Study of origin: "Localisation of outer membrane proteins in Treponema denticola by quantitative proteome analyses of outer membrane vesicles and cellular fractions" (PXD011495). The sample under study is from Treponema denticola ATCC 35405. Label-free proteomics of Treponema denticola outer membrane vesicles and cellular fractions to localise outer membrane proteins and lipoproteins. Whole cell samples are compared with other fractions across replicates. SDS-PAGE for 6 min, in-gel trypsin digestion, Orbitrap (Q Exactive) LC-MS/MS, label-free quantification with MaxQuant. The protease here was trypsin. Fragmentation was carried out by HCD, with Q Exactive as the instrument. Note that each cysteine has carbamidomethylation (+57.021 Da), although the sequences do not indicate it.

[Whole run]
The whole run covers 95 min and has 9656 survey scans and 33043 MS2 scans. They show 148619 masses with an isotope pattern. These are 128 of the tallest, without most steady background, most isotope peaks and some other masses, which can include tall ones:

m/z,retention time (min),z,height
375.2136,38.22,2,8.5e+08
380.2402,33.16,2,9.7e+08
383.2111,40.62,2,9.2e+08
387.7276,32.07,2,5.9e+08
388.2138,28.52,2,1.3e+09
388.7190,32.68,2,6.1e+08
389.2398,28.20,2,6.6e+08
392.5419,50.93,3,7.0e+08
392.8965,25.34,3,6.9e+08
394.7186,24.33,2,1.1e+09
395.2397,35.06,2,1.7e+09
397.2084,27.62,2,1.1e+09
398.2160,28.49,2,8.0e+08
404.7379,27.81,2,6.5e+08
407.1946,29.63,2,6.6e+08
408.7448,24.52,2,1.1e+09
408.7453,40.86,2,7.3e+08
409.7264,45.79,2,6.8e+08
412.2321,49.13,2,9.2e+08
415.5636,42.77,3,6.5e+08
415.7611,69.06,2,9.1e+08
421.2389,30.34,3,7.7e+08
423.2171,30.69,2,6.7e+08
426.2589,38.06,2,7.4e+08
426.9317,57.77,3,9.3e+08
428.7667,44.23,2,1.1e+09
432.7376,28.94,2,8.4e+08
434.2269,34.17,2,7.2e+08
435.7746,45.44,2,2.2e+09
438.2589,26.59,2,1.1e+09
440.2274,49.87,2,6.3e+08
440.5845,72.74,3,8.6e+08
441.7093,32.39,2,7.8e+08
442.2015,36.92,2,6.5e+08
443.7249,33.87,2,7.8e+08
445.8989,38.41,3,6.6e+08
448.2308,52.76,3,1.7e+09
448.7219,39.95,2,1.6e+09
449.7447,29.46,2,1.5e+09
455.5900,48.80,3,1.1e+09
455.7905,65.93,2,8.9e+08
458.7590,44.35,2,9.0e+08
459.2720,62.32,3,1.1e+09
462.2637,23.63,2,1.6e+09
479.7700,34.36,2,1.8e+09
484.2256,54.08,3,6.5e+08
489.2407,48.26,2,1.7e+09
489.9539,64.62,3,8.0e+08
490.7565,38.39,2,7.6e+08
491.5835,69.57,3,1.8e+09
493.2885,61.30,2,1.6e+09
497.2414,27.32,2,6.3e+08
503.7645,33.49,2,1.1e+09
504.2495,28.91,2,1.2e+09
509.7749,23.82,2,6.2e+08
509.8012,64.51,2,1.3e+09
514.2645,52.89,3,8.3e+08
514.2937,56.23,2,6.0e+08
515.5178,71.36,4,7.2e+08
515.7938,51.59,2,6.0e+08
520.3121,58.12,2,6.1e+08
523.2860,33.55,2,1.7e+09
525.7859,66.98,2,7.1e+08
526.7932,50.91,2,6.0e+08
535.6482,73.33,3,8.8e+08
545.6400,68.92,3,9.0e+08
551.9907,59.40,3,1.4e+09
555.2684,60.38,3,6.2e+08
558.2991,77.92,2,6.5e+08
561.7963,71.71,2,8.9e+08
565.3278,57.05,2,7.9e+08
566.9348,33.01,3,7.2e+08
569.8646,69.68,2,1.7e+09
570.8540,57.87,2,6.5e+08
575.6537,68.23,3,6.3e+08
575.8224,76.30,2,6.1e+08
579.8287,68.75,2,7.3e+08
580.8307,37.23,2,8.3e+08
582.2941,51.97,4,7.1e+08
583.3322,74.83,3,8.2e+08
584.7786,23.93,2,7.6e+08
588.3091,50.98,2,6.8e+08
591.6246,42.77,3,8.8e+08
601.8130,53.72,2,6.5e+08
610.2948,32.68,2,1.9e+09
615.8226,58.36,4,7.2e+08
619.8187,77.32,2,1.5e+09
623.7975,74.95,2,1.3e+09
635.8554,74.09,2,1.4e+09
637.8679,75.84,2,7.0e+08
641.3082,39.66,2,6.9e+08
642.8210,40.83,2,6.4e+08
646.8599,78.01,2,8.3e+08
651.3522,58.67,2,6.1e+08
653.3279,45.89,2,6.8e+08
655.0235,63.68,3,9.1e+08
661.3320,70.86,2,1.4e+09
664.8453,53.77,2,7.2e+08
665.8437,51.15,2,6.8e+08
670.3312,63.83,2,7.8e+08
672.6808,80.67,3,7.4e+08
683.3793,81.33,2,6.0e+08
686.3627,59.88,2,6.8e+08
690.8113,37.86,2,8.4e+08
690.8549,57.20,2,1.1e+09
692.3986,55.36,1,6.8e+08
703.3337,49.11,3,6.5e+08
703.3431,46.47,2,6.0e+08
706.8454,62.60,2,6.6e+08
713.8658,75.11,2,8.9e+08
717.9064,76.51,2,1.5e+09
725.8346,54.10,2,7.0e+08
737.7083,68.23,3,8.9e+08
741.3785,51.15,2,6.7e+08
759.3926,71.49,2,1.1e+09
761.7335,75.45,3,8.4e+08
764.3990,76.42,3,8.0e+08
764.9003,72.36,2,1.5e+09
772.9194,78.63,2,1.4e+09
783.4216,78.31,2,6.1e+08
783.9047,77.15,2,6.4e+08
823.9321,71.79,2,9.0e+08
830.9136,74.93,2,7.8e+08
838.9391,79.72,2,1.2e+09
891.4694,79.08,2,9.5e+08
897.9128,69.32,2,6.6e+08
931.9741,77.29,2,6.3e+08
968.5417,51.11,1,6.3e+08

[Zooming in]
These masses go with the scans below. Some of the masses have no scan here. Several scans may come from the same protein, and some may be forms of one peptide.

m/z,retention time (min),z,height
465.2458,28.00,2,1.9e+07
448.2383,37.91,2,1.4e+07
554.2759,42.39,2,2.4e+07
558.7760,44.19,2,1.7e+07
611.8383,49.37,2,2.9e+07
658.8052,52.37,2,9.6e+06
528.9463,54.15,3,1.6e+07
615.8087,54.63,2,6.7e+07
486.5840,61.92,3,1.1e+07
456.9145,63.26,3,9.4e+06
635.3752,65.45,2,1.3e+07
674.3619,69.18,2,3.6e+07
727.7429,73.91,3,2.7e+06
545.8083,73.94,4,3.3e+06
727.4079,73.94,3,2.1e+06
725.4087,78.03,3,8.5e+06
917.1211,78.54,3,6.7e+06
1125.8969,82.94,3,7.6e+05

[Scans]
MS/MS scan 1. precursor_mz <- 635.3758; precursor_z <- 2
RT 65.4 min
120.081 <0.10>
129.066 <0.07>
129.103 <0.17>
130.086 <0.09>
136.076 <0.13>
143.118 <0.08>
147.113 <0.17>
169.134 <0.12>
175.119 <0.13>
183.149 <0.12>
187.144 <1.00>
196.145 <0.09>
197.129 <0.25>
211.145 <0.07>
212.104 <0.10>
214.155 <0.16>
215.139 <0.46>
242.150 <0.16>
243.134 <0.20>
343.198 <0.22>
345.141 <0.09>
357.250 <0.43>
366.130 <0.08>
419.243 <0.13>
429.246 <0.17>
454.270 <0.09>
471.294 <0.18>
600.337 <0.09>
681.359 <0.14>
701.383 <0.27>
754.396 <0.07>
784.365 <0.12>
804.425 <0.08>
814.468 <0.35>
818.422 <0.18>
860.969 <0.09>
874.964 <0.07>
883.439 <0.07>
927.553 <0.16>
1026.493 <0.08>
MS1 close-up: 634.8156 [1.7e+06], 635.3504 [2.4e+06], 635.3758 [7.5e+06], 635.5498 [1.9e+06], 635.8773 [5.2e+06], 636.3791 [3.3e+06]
Suggested sequence: TLQIITENPIK
Assignment confidence: high, 99%
What each peak is: y1-H2O 129.103, y1-NH3 130.086, y1 147.113, int(PI-CO) 183.149, a2 187.144, b2-H2O 197.129, int(PI) 211.145, int(NP) 212.104, int(LQ-CO) 214.155, b2 215.139, int(LQ) 242.150, b3 343.198, int(TEN) 345.141, y3 357.250, y4-NH3 454.270, y4 471.294, y5 600.337, y6 701.383, y7 814.468, y8 927.553

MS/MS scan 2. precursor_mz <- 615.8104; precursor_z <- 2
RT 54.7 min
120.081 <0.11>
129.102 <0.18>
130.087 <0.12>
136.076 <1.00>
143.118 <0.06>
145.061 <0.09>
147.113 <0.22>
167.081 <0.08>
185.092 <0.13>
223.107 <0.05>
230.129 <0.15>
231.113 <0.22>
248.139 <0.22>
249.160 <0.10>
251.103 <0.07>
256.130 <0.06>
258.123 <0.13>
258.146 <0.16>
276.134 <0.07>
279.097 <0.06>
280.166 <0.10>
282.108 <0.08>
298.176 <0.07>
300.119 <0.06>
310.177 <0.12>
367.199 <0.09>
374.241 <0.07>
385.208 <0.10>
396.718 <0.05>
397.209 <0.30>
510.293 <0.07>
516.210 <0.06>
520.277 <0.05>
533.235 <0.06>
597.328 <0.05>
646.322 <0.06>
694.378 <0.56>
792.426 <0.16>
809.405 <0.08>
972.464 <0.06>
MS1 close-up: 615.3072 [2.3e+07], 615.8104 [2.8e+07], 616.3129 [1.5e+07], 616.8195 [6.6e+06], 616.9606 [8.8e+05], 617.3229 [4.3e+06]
Suggested sequence: SGLYDPSISYK as its M+1 isotope
Assignment confidence: fairly high, 90%
What each peak is: y1-H2O 129.102, y1-NH3 130.087, immonium Y 136.076, b2 145.061, y1 147.113, int(PS-H2O) 167.081, int(PS) 185.092, int(SY-CO) 223.107, int(SY) 251.103, b3 258.146, int(YD) 279.097, int(PSI-H2O) 280.166, int(DPS-H2O) 282.108, int(PSI) 298.176, int(DPS) 300.119, y2 310.177, int(PSIS) 385.208, y3 397.209, y4 510.293, y5 597.328, y6 694.378, y7 809.405, y8 972.464

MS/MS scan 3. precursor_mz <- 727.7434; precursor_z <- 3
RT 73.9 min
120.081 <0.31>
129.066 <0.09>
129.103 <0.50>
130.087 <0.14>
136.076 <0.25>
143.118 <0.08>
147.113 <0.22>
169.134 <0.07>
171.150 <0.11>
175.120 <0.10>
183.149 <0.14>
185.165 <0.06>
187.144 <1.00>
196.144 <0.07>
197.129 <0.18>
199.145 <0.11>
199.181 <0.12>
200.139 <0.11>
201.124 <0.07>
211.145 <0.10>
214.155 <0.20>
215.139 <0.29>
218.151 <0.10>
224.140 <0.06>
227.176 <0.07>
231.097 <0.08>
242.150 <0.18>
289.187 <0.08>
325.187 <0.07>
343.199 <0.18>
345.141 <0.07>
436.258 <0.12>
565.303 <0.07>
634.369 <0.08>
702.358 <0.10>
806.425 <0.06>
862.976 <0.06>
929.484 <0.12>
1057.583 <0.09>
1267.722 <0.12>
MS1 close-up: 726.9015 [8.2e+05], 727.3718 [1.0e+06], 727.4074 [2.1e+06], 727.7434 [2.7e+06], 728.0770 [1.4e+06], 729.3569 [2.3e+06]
Suggested sequence: TLQIITENPIKNLHEFAAK as its M+1 isotope
Assignment confidence: high, 99%
What each peak is: immonium F 120.081, y1-H2O 129.103, y1-NH3 130.087, y1 147.113, int(PI-CO) 183.149, a2 187.144, b2-H2O 197.129, int(II-CO) 199.181, y2-H2O 200.139, y2-NH3 201.124, int(PI) 211.145, int(LQ-CO) 214.155, b2 215.139, y2 218.151, int(II) 227.176, int(TE) 231.097, int(LQ) 242.150, y3 289.187, b3-H2O 325.187, b3 343.199, int(TEN) 345.141, y4 436.258, y5 565.303, y11^2+ 634.369, y6 702.358, y14^2+ 806.425, y15^2+ 862.976, y8 929.484, y9 1057.583, y11 1267.722

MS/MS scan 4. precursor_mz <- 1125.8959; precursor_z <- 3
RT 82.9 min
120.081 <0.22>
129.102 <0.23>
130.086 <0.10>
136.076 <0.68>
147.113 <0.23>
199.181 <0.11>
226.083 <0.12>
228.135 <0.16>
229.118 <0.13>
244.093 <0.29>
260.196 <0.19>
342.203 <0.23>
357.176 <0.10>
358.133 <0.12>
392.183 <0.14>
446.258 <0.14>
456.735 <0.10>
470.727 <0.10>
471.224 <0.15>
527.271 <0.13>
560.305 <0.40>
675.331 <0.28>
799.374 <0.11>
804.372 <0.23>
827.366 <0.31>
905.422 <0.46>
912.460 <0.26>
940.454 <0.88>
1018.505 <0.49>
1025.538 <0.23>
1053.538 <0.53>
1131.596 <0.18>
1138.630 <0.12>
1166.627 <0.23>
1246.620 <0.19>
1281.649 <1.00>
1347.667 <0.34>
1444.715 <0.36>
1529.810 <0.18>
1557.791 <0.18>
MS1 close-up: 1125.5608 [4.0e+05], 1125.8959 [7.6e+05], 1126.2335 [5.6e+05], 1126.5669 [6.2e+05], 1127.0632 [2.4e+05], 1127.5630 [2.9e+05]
Suggested sequence: ASDRYSFIILDYINENLTDILTEDNGEIK as its M+1 isotope
Assignment confidence: fairly high, 95%
What each peak is: immonium F 120.081, y1-H2O 129.102, y1-NH3 130.086, immonium Y 136.076, y1 147.113, int(NE-H2O) 226.083, int(IN) 228.135, int(LD) 229.118, int(NE) 244.093, y2 260.196, int(ILD) 342.203, int(INE) 357.176, int(NEN) 358.133, int(LDY) 392.183, y4 446.258, b8^2+ 470.727, int(INEN) 471.224, b9^2+ 527.271, y5 560.305, y6 675.331, a7 799.374, y7 804.372, b7 827.366, y8 905.422, a8 912.460, b8 940.454, y9 1018.505, a9 1025.538, b9 1053.538, y10 1131.596, a10 1138.630, b10 1166.627, y11 1246.620, b11 1281.649, y12 1347.667, b12 1444.715, a13 1529.810, b13 1557.791

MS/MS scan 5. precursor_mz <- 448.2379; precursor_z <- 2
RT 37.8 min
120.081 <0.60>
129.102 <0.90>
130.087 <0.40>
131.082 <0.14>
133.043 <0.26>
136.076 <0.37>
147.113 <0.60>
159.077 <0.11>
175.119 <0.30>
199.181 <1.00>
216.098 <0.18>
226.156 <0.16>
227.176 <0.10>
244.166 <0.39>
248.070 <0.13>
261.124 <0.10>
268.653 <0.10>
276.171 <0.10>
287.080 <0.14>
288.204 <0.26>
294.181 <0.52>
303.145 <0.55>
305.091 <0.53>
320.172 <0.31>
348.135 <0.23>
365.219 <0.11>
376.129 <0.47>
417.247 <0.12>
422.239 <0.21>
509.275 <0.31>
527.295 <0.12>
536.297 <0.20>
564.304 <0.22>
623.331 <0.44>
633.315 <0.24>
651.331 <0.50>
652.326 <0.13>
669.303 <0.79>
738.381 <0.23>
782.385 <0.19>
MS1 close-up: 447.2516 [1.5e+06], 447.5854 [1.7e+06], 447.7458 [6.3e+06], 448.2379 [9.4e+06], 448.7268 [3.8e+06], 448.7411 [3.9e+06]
Suggested sequence: IICSGAFK
Assignment confidence: high, 99%
What each peak is: immonium F 120.081, y1-H2O 129.102, y1-NH3 130.087, immonium C(cam) 133.043, y1 147.113, a2 199.181, int(SGA) 216.098, b2 227.176, y2-H2O 276.171, int(CSG-H2O) 287.080, y2 294.181, int(CSG) 305.091, y3 365.219, int(CSGA) 376.129, y4 422.239, y5 509.275, y6 669.303, y7 782.385

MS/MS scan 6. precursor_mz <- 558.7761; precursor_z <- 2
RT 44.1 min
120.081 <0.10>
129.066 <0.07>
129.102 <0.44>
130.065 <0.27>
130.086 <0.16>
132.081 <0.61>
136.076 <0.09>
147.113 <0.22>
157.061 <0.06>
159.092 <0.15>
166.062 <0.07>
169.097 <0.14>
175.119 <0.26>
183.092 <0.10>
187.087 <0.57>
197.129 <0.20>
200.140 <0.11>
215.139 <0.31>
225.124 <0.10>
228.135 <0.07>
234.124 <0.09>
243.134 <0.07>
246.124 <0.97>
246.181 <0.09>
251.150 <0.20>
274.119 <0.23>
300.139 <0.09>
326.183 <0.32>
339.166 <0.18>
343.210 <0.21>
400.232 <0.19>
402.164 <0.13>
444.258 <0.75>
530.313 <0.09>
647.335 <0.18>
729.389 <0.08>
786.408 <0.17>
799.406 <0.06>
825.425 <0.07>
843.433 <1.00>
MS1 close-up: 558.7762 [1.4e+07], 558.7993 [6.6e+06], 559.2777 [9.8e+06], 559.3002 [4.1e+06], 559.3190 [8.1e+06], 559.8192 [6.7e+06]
Suggested sequence: SWGGGIDTPAR
Assignment confidence: high, 99%
What each peak is: immonium W 159.092, int(PA) 169.097, y1 175.119, int(GGI) 228.135, a2 246.124, b2 274.119, y3-NH3 326.183, y3 343.210, y4 444.258, y7 729.389, y8 786.408, y9-H2O 825.425, y9 843.433

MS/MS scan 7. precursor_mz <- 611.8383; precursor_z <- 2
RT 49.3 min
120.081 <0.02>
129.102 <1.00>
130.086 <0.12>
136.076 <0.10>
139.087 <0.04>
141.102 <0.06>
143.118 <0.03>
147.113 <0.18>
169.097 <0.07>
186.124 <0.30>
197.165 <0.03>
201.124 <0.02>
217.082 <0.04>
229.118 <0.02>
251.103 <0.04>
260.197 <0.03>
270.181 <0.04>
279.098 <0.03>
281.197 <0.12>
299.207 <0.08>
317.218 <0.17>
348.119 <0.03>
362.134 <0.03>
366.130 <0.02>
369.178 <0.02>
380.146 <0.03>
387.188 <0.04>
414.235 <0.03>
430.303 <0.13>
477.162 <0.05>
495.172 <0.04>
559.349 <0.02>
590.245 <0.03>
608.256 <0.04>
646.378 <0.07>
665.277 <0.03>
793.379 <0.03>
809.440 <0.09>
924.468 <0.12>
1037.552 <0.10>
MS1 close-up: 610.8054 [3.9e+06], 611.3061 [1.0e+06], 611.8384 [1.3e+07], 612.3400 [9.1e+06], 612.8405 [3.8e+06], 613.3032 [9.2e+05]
Suggested sequence: GKLDYSEIGIK
Assignment confidence: high, 99%
What each peak is: y1-H2O 129.102, y1-NH3 130.086, immonium Y 136.076, y1 147.113, b2-NH3 169.097, b2 186.124, int(LD-CO) 201.124, int(SE) 217.082, int(LD) 229.118, int(YS) 251.103, y2 260.197, int(DY) 279.098, b3-H2O 281.197, b3 299.207, y3 317.218, int(DYS-H2O) 348.119, int(YSE-H2O) 362.134, int(DYS) 366.130, int(YSE) 380.146, int(SEIG) 387.188, b4 414.235, y4 430.303, int(DYSE) 495.172, y5 559.349, y6 646.378, b7 793.379, y7 809.440, y8 924.468, y9 1037.552

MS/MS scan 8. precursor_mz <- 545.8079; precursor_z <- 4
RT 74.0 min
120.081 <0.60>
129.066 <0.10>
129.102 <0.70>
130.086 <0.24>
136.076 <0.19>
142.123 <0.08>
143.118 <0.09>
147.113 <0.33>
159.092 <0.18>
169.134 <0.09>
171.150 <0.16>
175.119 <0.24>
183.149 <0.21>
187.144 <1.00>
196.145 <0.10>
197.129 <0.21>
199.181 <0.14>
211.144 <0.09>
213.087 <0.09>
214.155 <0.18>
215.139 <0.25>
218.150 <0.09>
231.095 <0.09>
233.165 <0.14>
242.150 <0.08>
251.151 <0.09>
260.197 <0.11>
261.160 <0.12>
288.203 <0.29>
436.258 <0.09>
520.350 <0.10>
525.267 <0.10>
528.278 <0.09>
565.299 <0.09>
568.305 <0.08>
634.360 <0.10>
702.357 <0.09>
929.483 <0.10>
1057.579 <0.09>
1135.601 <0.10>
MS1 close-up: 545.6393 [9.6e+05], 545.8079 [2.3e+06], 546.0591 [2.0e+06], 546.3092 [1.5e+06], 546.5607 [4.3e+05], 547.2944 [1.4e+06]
Suggested sequence: TLQIITENPIKNLHEFAAK
Assignment confidence: high, 99%
What each peak is: immonium F 120.081, y1-H2O 129.102, y1-NH3 130.086, y1 147.113, int(PI-CO) 183.149, a2 187.144, b2-H2O 197.129, int(PI) 211.144, int(LQ-CO) 214.155, b2 215.139, y2 218.150, int(LQ) 242.150, int(LH) 251.151, y4 436.258, y5 565.299, y11^2+ 634.360, y6 702.357, y8 929.483, y9 1057.579

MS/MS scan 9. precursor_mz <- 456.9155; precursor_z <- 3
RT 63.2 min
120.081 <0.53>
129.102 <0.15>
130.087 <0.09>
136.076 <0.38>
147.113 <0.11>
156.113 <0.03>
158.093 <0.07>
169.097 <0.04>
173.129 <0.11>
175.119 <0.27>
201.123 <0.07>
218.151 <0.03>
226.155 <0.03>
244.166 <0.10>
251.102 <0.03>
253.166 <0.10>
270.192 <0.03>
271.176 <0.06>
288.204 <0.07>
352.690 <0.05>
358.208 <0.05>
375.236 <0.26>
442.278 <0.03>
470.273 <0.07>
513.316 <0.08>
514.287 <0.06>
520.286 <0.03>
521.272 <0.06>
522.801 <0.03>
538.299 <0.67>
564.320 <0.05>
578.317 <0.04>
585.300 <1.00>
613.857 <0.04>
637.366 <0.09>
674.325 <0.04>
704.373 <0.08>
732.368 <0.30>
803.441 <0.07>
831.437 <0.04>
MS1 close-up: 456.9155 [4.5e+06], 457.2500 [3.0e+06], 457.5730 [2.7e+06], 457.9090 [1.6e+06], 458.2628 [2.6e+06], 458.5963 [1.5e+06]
Suggested sequence: IRAEDFVYSIR
Assignment confidence: high, 99%
What each peak is: immonium F 120.081, immonium Y 136.076, y1-NH3 158.093, int(SI-CO) 173.129, y1 175.119, int(SI) 201.123, int(YS) 251.102, b2-NH3 253.166, b2 270.192, y2-NH3 271.176, y2 288.204, y3-NH3 358.208, y3 375.236, a4 442.278, b4 470.273, y4-H2O 520.286, y4-NH3 521.272, y4 538.299, b5 585.300, y5 637.366, a6 704.373, b6 732.368, a7 803.441, b7 831.437

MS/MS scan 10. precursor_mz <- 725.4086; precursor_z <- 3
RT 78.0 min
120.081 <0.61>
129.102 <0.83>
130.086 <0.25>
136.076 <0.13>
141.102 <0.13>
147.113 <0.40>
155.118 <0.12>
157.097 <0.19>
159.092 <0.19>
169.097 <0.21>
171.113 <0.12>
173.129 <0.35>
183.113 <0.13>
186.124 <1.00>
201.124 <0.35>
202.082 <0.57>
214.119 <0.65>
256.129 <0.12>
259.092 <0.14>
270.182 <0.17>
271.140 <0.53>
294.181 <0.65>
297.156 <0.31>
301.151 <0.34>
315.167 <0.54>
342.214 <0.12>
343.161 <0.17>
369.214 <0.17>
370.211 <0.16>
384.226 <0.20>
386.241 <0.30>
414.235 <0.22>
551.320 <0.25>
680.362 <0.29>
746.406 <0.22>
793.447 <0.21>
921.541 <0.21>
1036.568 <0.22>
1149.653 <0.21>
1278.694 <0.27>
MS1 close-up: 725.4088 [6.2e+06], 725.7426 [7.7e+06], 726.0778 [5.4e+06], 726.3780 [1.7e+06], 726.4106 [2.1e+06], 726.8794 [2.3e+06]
Suggested sequence: LSNVLGVNVELDKIEGTVFK
Assignment confidence: high, 99%
What each peak is: immonium F 120.081, y1-H2O 129.102, y1-NH3 130.086, y1 147.113, int(GV) 157.097, int(LG) 171.113, a2 173.129, b2-H2O 183.113, int(NV-CO) 186.124, b2 201.124, int(SN) 202.082, int(NV) 214.119, int(VLG) 270.182, int(GVN) 271.140, y2 294.181, b3-H2O 297.156, int(SNV) 301.151, b3 315.167, int(NVE) 343.161, int(GVNV) 370.211, int(NVLG) 384.226, a4 386.241, b4 414.235, y5 551.320, y6 680.362, y13^2+ 746.406, y7 793.447, y8 921.541, y9 1036.568, y10 1149.653, y11 1278.694

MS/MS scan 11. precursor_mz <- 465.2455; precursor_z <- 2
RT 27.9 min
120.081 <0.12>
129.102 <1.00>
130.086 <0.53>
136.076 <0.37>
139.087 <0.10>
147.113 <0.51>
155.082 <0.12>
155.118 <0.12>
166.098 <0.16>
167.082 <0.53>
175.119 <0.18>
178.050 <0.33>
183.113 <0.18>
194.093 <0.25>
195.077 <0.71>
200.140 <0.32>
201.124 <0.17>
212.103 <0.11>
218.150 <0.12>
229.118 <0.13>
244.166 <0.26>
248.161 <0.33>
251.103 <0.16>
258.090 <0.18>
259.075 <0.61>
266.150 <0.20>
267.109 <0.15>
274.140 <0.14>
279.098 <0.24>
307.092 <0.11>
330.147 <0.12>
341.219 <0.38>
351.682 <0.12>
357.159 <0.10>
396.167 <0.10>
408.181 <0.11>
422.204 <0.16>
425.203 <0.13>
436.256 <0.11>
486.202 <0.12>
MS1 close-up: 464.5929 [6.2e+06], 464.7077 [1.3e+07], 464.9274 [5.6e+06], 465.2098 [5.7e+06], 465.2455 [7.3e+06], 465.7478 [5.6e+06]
Compared with scan 8, this peptide measures about 1250.73 Da lighter. Shared peaks include that scan's y1, y2 and y4.
Suggested sequence: NLHEFAAK
Assignment confidence: high, 99%
What each peak is: immonium F 120.081, y1-H2O 129.102, y1-NH3 130.086, y1 147.113, a2 200.140, y2-NH3 201.124, y2 218.150, y6^2+ 351.682, y4 436.256

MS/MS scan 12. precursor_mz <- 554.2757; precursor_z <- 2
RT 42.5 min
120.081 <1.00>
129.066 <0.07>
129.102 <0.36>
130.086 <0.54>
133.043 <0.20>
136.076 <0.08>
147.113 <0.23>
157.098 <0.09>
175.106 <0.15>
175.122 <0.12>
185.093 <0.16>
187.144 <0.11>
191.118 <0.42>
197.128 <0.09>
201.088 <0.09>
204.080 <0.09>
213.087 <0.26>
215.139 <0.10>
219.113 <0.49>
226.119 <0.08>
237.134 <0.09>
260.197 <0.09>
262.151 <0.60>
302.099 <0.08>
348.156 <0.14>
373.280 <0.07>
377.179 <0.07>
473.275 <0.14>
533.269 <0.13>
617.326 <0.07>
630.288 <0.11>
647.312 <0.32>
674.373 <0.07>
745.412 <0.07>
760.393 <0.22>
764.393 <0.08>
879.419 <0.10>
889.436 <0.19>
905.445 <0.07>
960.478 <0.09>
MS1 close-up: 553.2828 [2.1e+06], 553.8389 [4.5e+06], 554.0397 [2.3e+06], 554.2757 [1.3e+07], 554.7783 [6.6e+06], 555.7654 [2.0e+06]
Suggested sequence: FAEINGVDSR
Assignment confidence: high, 99%
What each peak is: immonium F 120.081, int(GV-CO) 129.102, int(GV) 157.098, y1 175.122, a2 191.118, int(AE) 201.088, b2 219.113, y2 262.151, b3 348.156, y3 377.179, y5 533.269, y6-NH3 630.288, y6 647.312, y7 760.393, y8 889.436, y9 960.478

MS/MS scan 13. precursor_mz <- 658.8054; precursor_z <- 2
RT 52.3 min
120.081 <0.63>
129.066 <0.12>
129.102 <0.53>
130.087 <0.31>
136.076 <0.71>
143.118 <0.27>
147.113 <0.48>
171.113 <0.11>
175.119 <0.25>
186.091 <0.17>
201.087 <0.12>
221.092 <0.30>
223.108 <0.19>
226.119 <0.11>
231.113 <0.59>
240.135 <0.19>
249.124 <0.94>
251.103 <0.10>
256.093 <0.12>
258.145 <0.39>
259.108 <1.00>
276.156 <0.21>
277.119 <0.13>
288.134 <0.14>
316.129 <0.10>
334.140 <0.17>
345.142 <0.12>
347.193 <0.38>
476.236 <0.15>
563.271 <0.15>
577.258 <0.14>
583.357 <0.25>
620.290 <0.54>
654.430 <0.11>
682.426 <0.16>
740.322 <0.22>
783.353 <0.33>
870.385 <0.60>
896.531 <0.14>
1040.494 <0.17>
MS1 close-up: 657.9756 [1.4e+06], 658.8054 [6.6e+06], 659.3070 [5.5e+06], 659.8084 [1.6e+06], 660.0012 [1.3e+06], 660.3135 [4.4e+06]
Suggested sequence: EFGLSYGSEAEK
Assignment confidence: high, 99%
What each peak is: immonium F 120.081, y1-H2O 129.102, y1-NH3 130.087, immonium Y 136.076, int(GL-CO) 143.118, y1 147.113, int(GL) 171.113, int(EA) 201.087, int(YG) 221.092, int(SY-CO) 223.108, a2 249.124, int(SY) 251.103, y2-H2O 258.145, b2-H2O 259.108, y2 276.156, b2 277.119, b3-H2O 316.129, b3 334.140, int(GSEA) 345.142, y3 347.193, y4 476.236, y5 563.271, y6 620.290, y7 783.353, y8 870.385, y10 1040.494

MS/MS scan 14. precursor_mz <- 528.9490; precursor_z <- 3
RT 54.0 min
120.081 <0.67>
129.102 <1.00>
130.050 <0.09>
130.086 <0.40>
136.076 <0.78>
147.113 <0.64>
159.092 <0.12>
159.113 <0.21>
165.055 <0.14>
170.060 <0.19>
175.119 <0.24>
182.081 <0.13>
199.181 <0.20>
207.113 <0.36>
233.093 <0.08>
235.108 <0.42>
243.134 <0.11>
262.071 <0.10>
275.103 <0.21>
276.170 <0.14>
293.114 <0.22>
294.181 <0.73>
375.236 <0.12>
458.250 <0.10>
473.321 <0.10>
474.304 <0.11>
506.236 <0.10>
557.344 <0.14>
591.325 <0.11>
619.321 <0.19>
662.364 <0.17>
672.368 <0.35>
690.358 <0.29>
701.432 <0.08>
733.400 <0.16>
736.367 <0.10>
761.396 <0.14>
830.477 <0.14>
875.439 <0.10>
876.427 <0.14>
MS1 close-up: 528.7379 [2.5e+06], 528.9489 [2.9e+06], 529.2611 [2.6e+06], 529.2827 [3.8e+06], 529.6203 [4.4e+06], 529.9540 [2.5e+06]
Suggested sequence: KSSDFNEKLELFK
Assignment confidence: low, 60%
What each peak is: immonium F 120.081, y1-H2O 129.102, y1-NH3 130.086, y1 147.113, y2-H2O 276.170, y2 294.181

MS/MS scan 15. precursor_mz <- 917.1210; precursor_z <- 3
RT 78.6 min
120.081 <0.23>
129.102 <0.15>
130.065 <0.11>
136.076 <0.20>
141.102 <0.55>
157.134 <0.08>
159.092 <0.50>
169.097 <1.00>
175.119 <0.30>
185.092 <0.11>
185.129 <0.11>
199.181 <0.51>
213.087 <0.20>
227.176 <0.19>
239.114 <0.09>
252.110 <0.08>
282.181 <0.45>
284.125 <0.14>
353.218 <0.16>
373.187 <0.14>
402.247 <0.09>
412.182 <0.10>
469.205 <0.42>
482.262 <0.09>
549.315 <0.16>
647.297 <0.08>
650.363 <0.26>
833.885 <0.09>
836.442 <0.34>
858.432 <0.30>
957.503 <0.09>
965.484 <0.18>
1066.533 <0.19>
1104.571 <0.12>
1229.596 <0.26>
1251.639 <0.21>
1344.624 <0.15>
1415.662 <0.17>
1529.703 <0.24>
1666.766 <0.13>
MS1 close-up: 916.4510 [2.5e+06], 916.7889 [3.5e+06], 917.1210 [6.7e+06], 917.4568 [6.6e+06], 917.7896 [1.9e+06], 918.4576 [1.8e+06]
Suggested sequence: ILPALAESWTHNADYTEWTFNLR as its M+1 isotope
Assignment confidence: high, 99%
What each peak is: immonium F 120.081, immonium Y 136.076, int(PA-CO) 141.102, int(AL-CO) 157.134, immonium W 159.092, int(PA) 169.097, y1 175.119, int(AL) 185.129, a2 199.181, b2 227.176, int(TH) 239.114, int(HN) 252.110, int(LPA) 282.181, int(PALA) 353.218, y3 402.247, int(PALAE) 482.262, y4 549.315, y5 650.363, y13^2+ 833.885, y6 836.442, y7 965.484, y8 1066.533, y9 1229.596, y10 1344.624, y11 1415.662, y12 1529.703, y13 1666.766

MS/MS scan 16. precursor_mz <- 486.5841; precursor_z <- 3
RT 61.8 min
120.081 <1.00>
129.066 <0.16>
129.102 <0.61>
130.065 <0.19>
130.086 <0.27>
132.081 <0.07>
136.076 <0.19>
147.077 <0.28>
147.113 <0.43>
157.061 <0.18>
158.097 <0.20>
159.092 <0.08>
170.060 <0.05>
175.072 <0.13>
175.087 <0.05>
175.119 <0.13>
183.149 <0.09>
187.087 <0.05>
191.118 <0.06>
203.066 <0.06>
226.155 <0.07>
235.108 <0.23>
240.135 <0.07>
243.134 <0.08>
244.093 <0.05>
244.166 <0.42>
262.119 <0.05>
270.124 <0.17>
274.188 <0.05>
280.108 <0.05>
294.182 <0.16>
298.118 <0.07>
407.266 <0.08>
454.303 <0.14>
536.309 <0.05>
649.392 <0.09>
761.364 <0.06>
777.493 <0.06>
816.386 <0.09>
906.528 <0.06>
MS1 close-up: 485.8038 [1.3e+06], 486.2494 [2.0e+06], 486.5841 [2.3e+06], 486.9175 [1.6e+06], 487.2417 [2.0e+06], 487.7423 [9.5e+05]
Suggested sequence: SSDFNEKLELFK as its M+1 isotope
Assignment confidence: high, 99%
What each peak is: immonium F 120.081, y1-H2O 129.102, y1-NH3 130.086, a2 147.077, y1 147.113, b2-H2O 157.061, b2 175.072, int(SD) 203.066, int(LE) 243.134, int(NE) 244.093, int(FN) 262.119, y2 294.182, y3 407.266, y4 536.309, y5 649.392, y6 777.493, y7 906.528

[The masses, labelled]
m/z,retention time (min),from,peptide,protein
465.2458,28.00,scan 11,NLHEFAAK,"Bacterial extracellular solute-binding protein, family 5 (Q73J20)"
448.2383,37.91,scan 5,IICSGAFK,"Bacterial extracellular solute-binding protein, family 5 (Q73J20)"
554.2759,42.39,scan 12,FAEINGVDSR,"Bacterial extracellular solute-binding protein, family 5 (Q73J20)"
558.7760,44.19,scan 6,SWGGGIDTPAR,"Bacterial extracellular solute-binding protein, family 5 (Q73J20)"
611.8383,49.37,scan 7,GKLDYSEIGIK,"Bacterial extracellular solute-binding protein, family 5 (Q73J20)"
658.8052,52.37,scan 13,EFGLSYGSEAEK,"Bacterial extracellular solute-binding protein, family 5 (Q73J20)"
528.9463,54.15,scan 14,KSSDFNEKLELFK (uncertain),"Bacterial extracellular solute-binding protein, family 5 (Q73J20), if the peptide is right"
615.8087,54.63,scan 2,SGLYDPSISYK as its M+1 isotope,-
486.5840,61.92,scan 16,SSDFNEKLELFK as its M+1 isotope,"Bacterial extracellular solute-binding protein, family 5 (Q73J20)"
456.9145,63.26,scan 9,IRAEDFVYSIR,"Bacterial extracellular solute-binding protein, family 5 (Q73J20)"
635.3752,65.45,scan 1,TLQIITENPIK,"Bacterial extracellular solute-binding protein, family 5 (Q73J20)"
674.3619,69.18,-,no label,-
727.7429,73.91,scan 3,TLQIITENPIKNLHEFAAK as its M+1 isotope,"Bacterial extracellular solute-binding protein, family 5 (Q73J20)"
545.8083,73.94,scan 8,TLQIITENPIKNLHEFAAK,"Bacterial extracellular solute-binding protein, family 5 (Q73J20)"
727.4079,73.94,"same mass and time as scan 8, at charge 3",TLQIITENPIKNLHEFAAK,"Bacterial extracellular solute-binding protein, family 5 (Q73J20)"
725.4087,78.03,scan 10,LSNVLGVNVELDKIEGTVFK,"Bacterial extracellular solute-binding protein, family 5 (Q73J20)"
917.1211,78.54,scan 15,ILPALAESWTHNADYTEWTFNLR as its M+1 isotope,"Bacterial extracellular solute-binding protein, family 5 (Q73J20)"
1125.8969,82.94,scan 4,ASDRYSFIILDYINENLTDILTEDNGEIK as its M+1 isotope,"Bacterial extracellular solute-binding protein, family 5 (Q73J20)"

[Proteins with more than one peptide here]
- Scans 1, 3, 4, 5, 6, 7, 8, 9, 10, 11, 12, 13, 15 and 16: 13 peptides of Bacterial extracellular solute-binding protein, family 5 (TDE_2756, Q73J20). These scans cover residues 47-98, 108-118, 145-155, 161-179, 190-209, 278-287, 405-424, 438-448 and 479-490 of its 539 residues. Scan 14 may belong here too.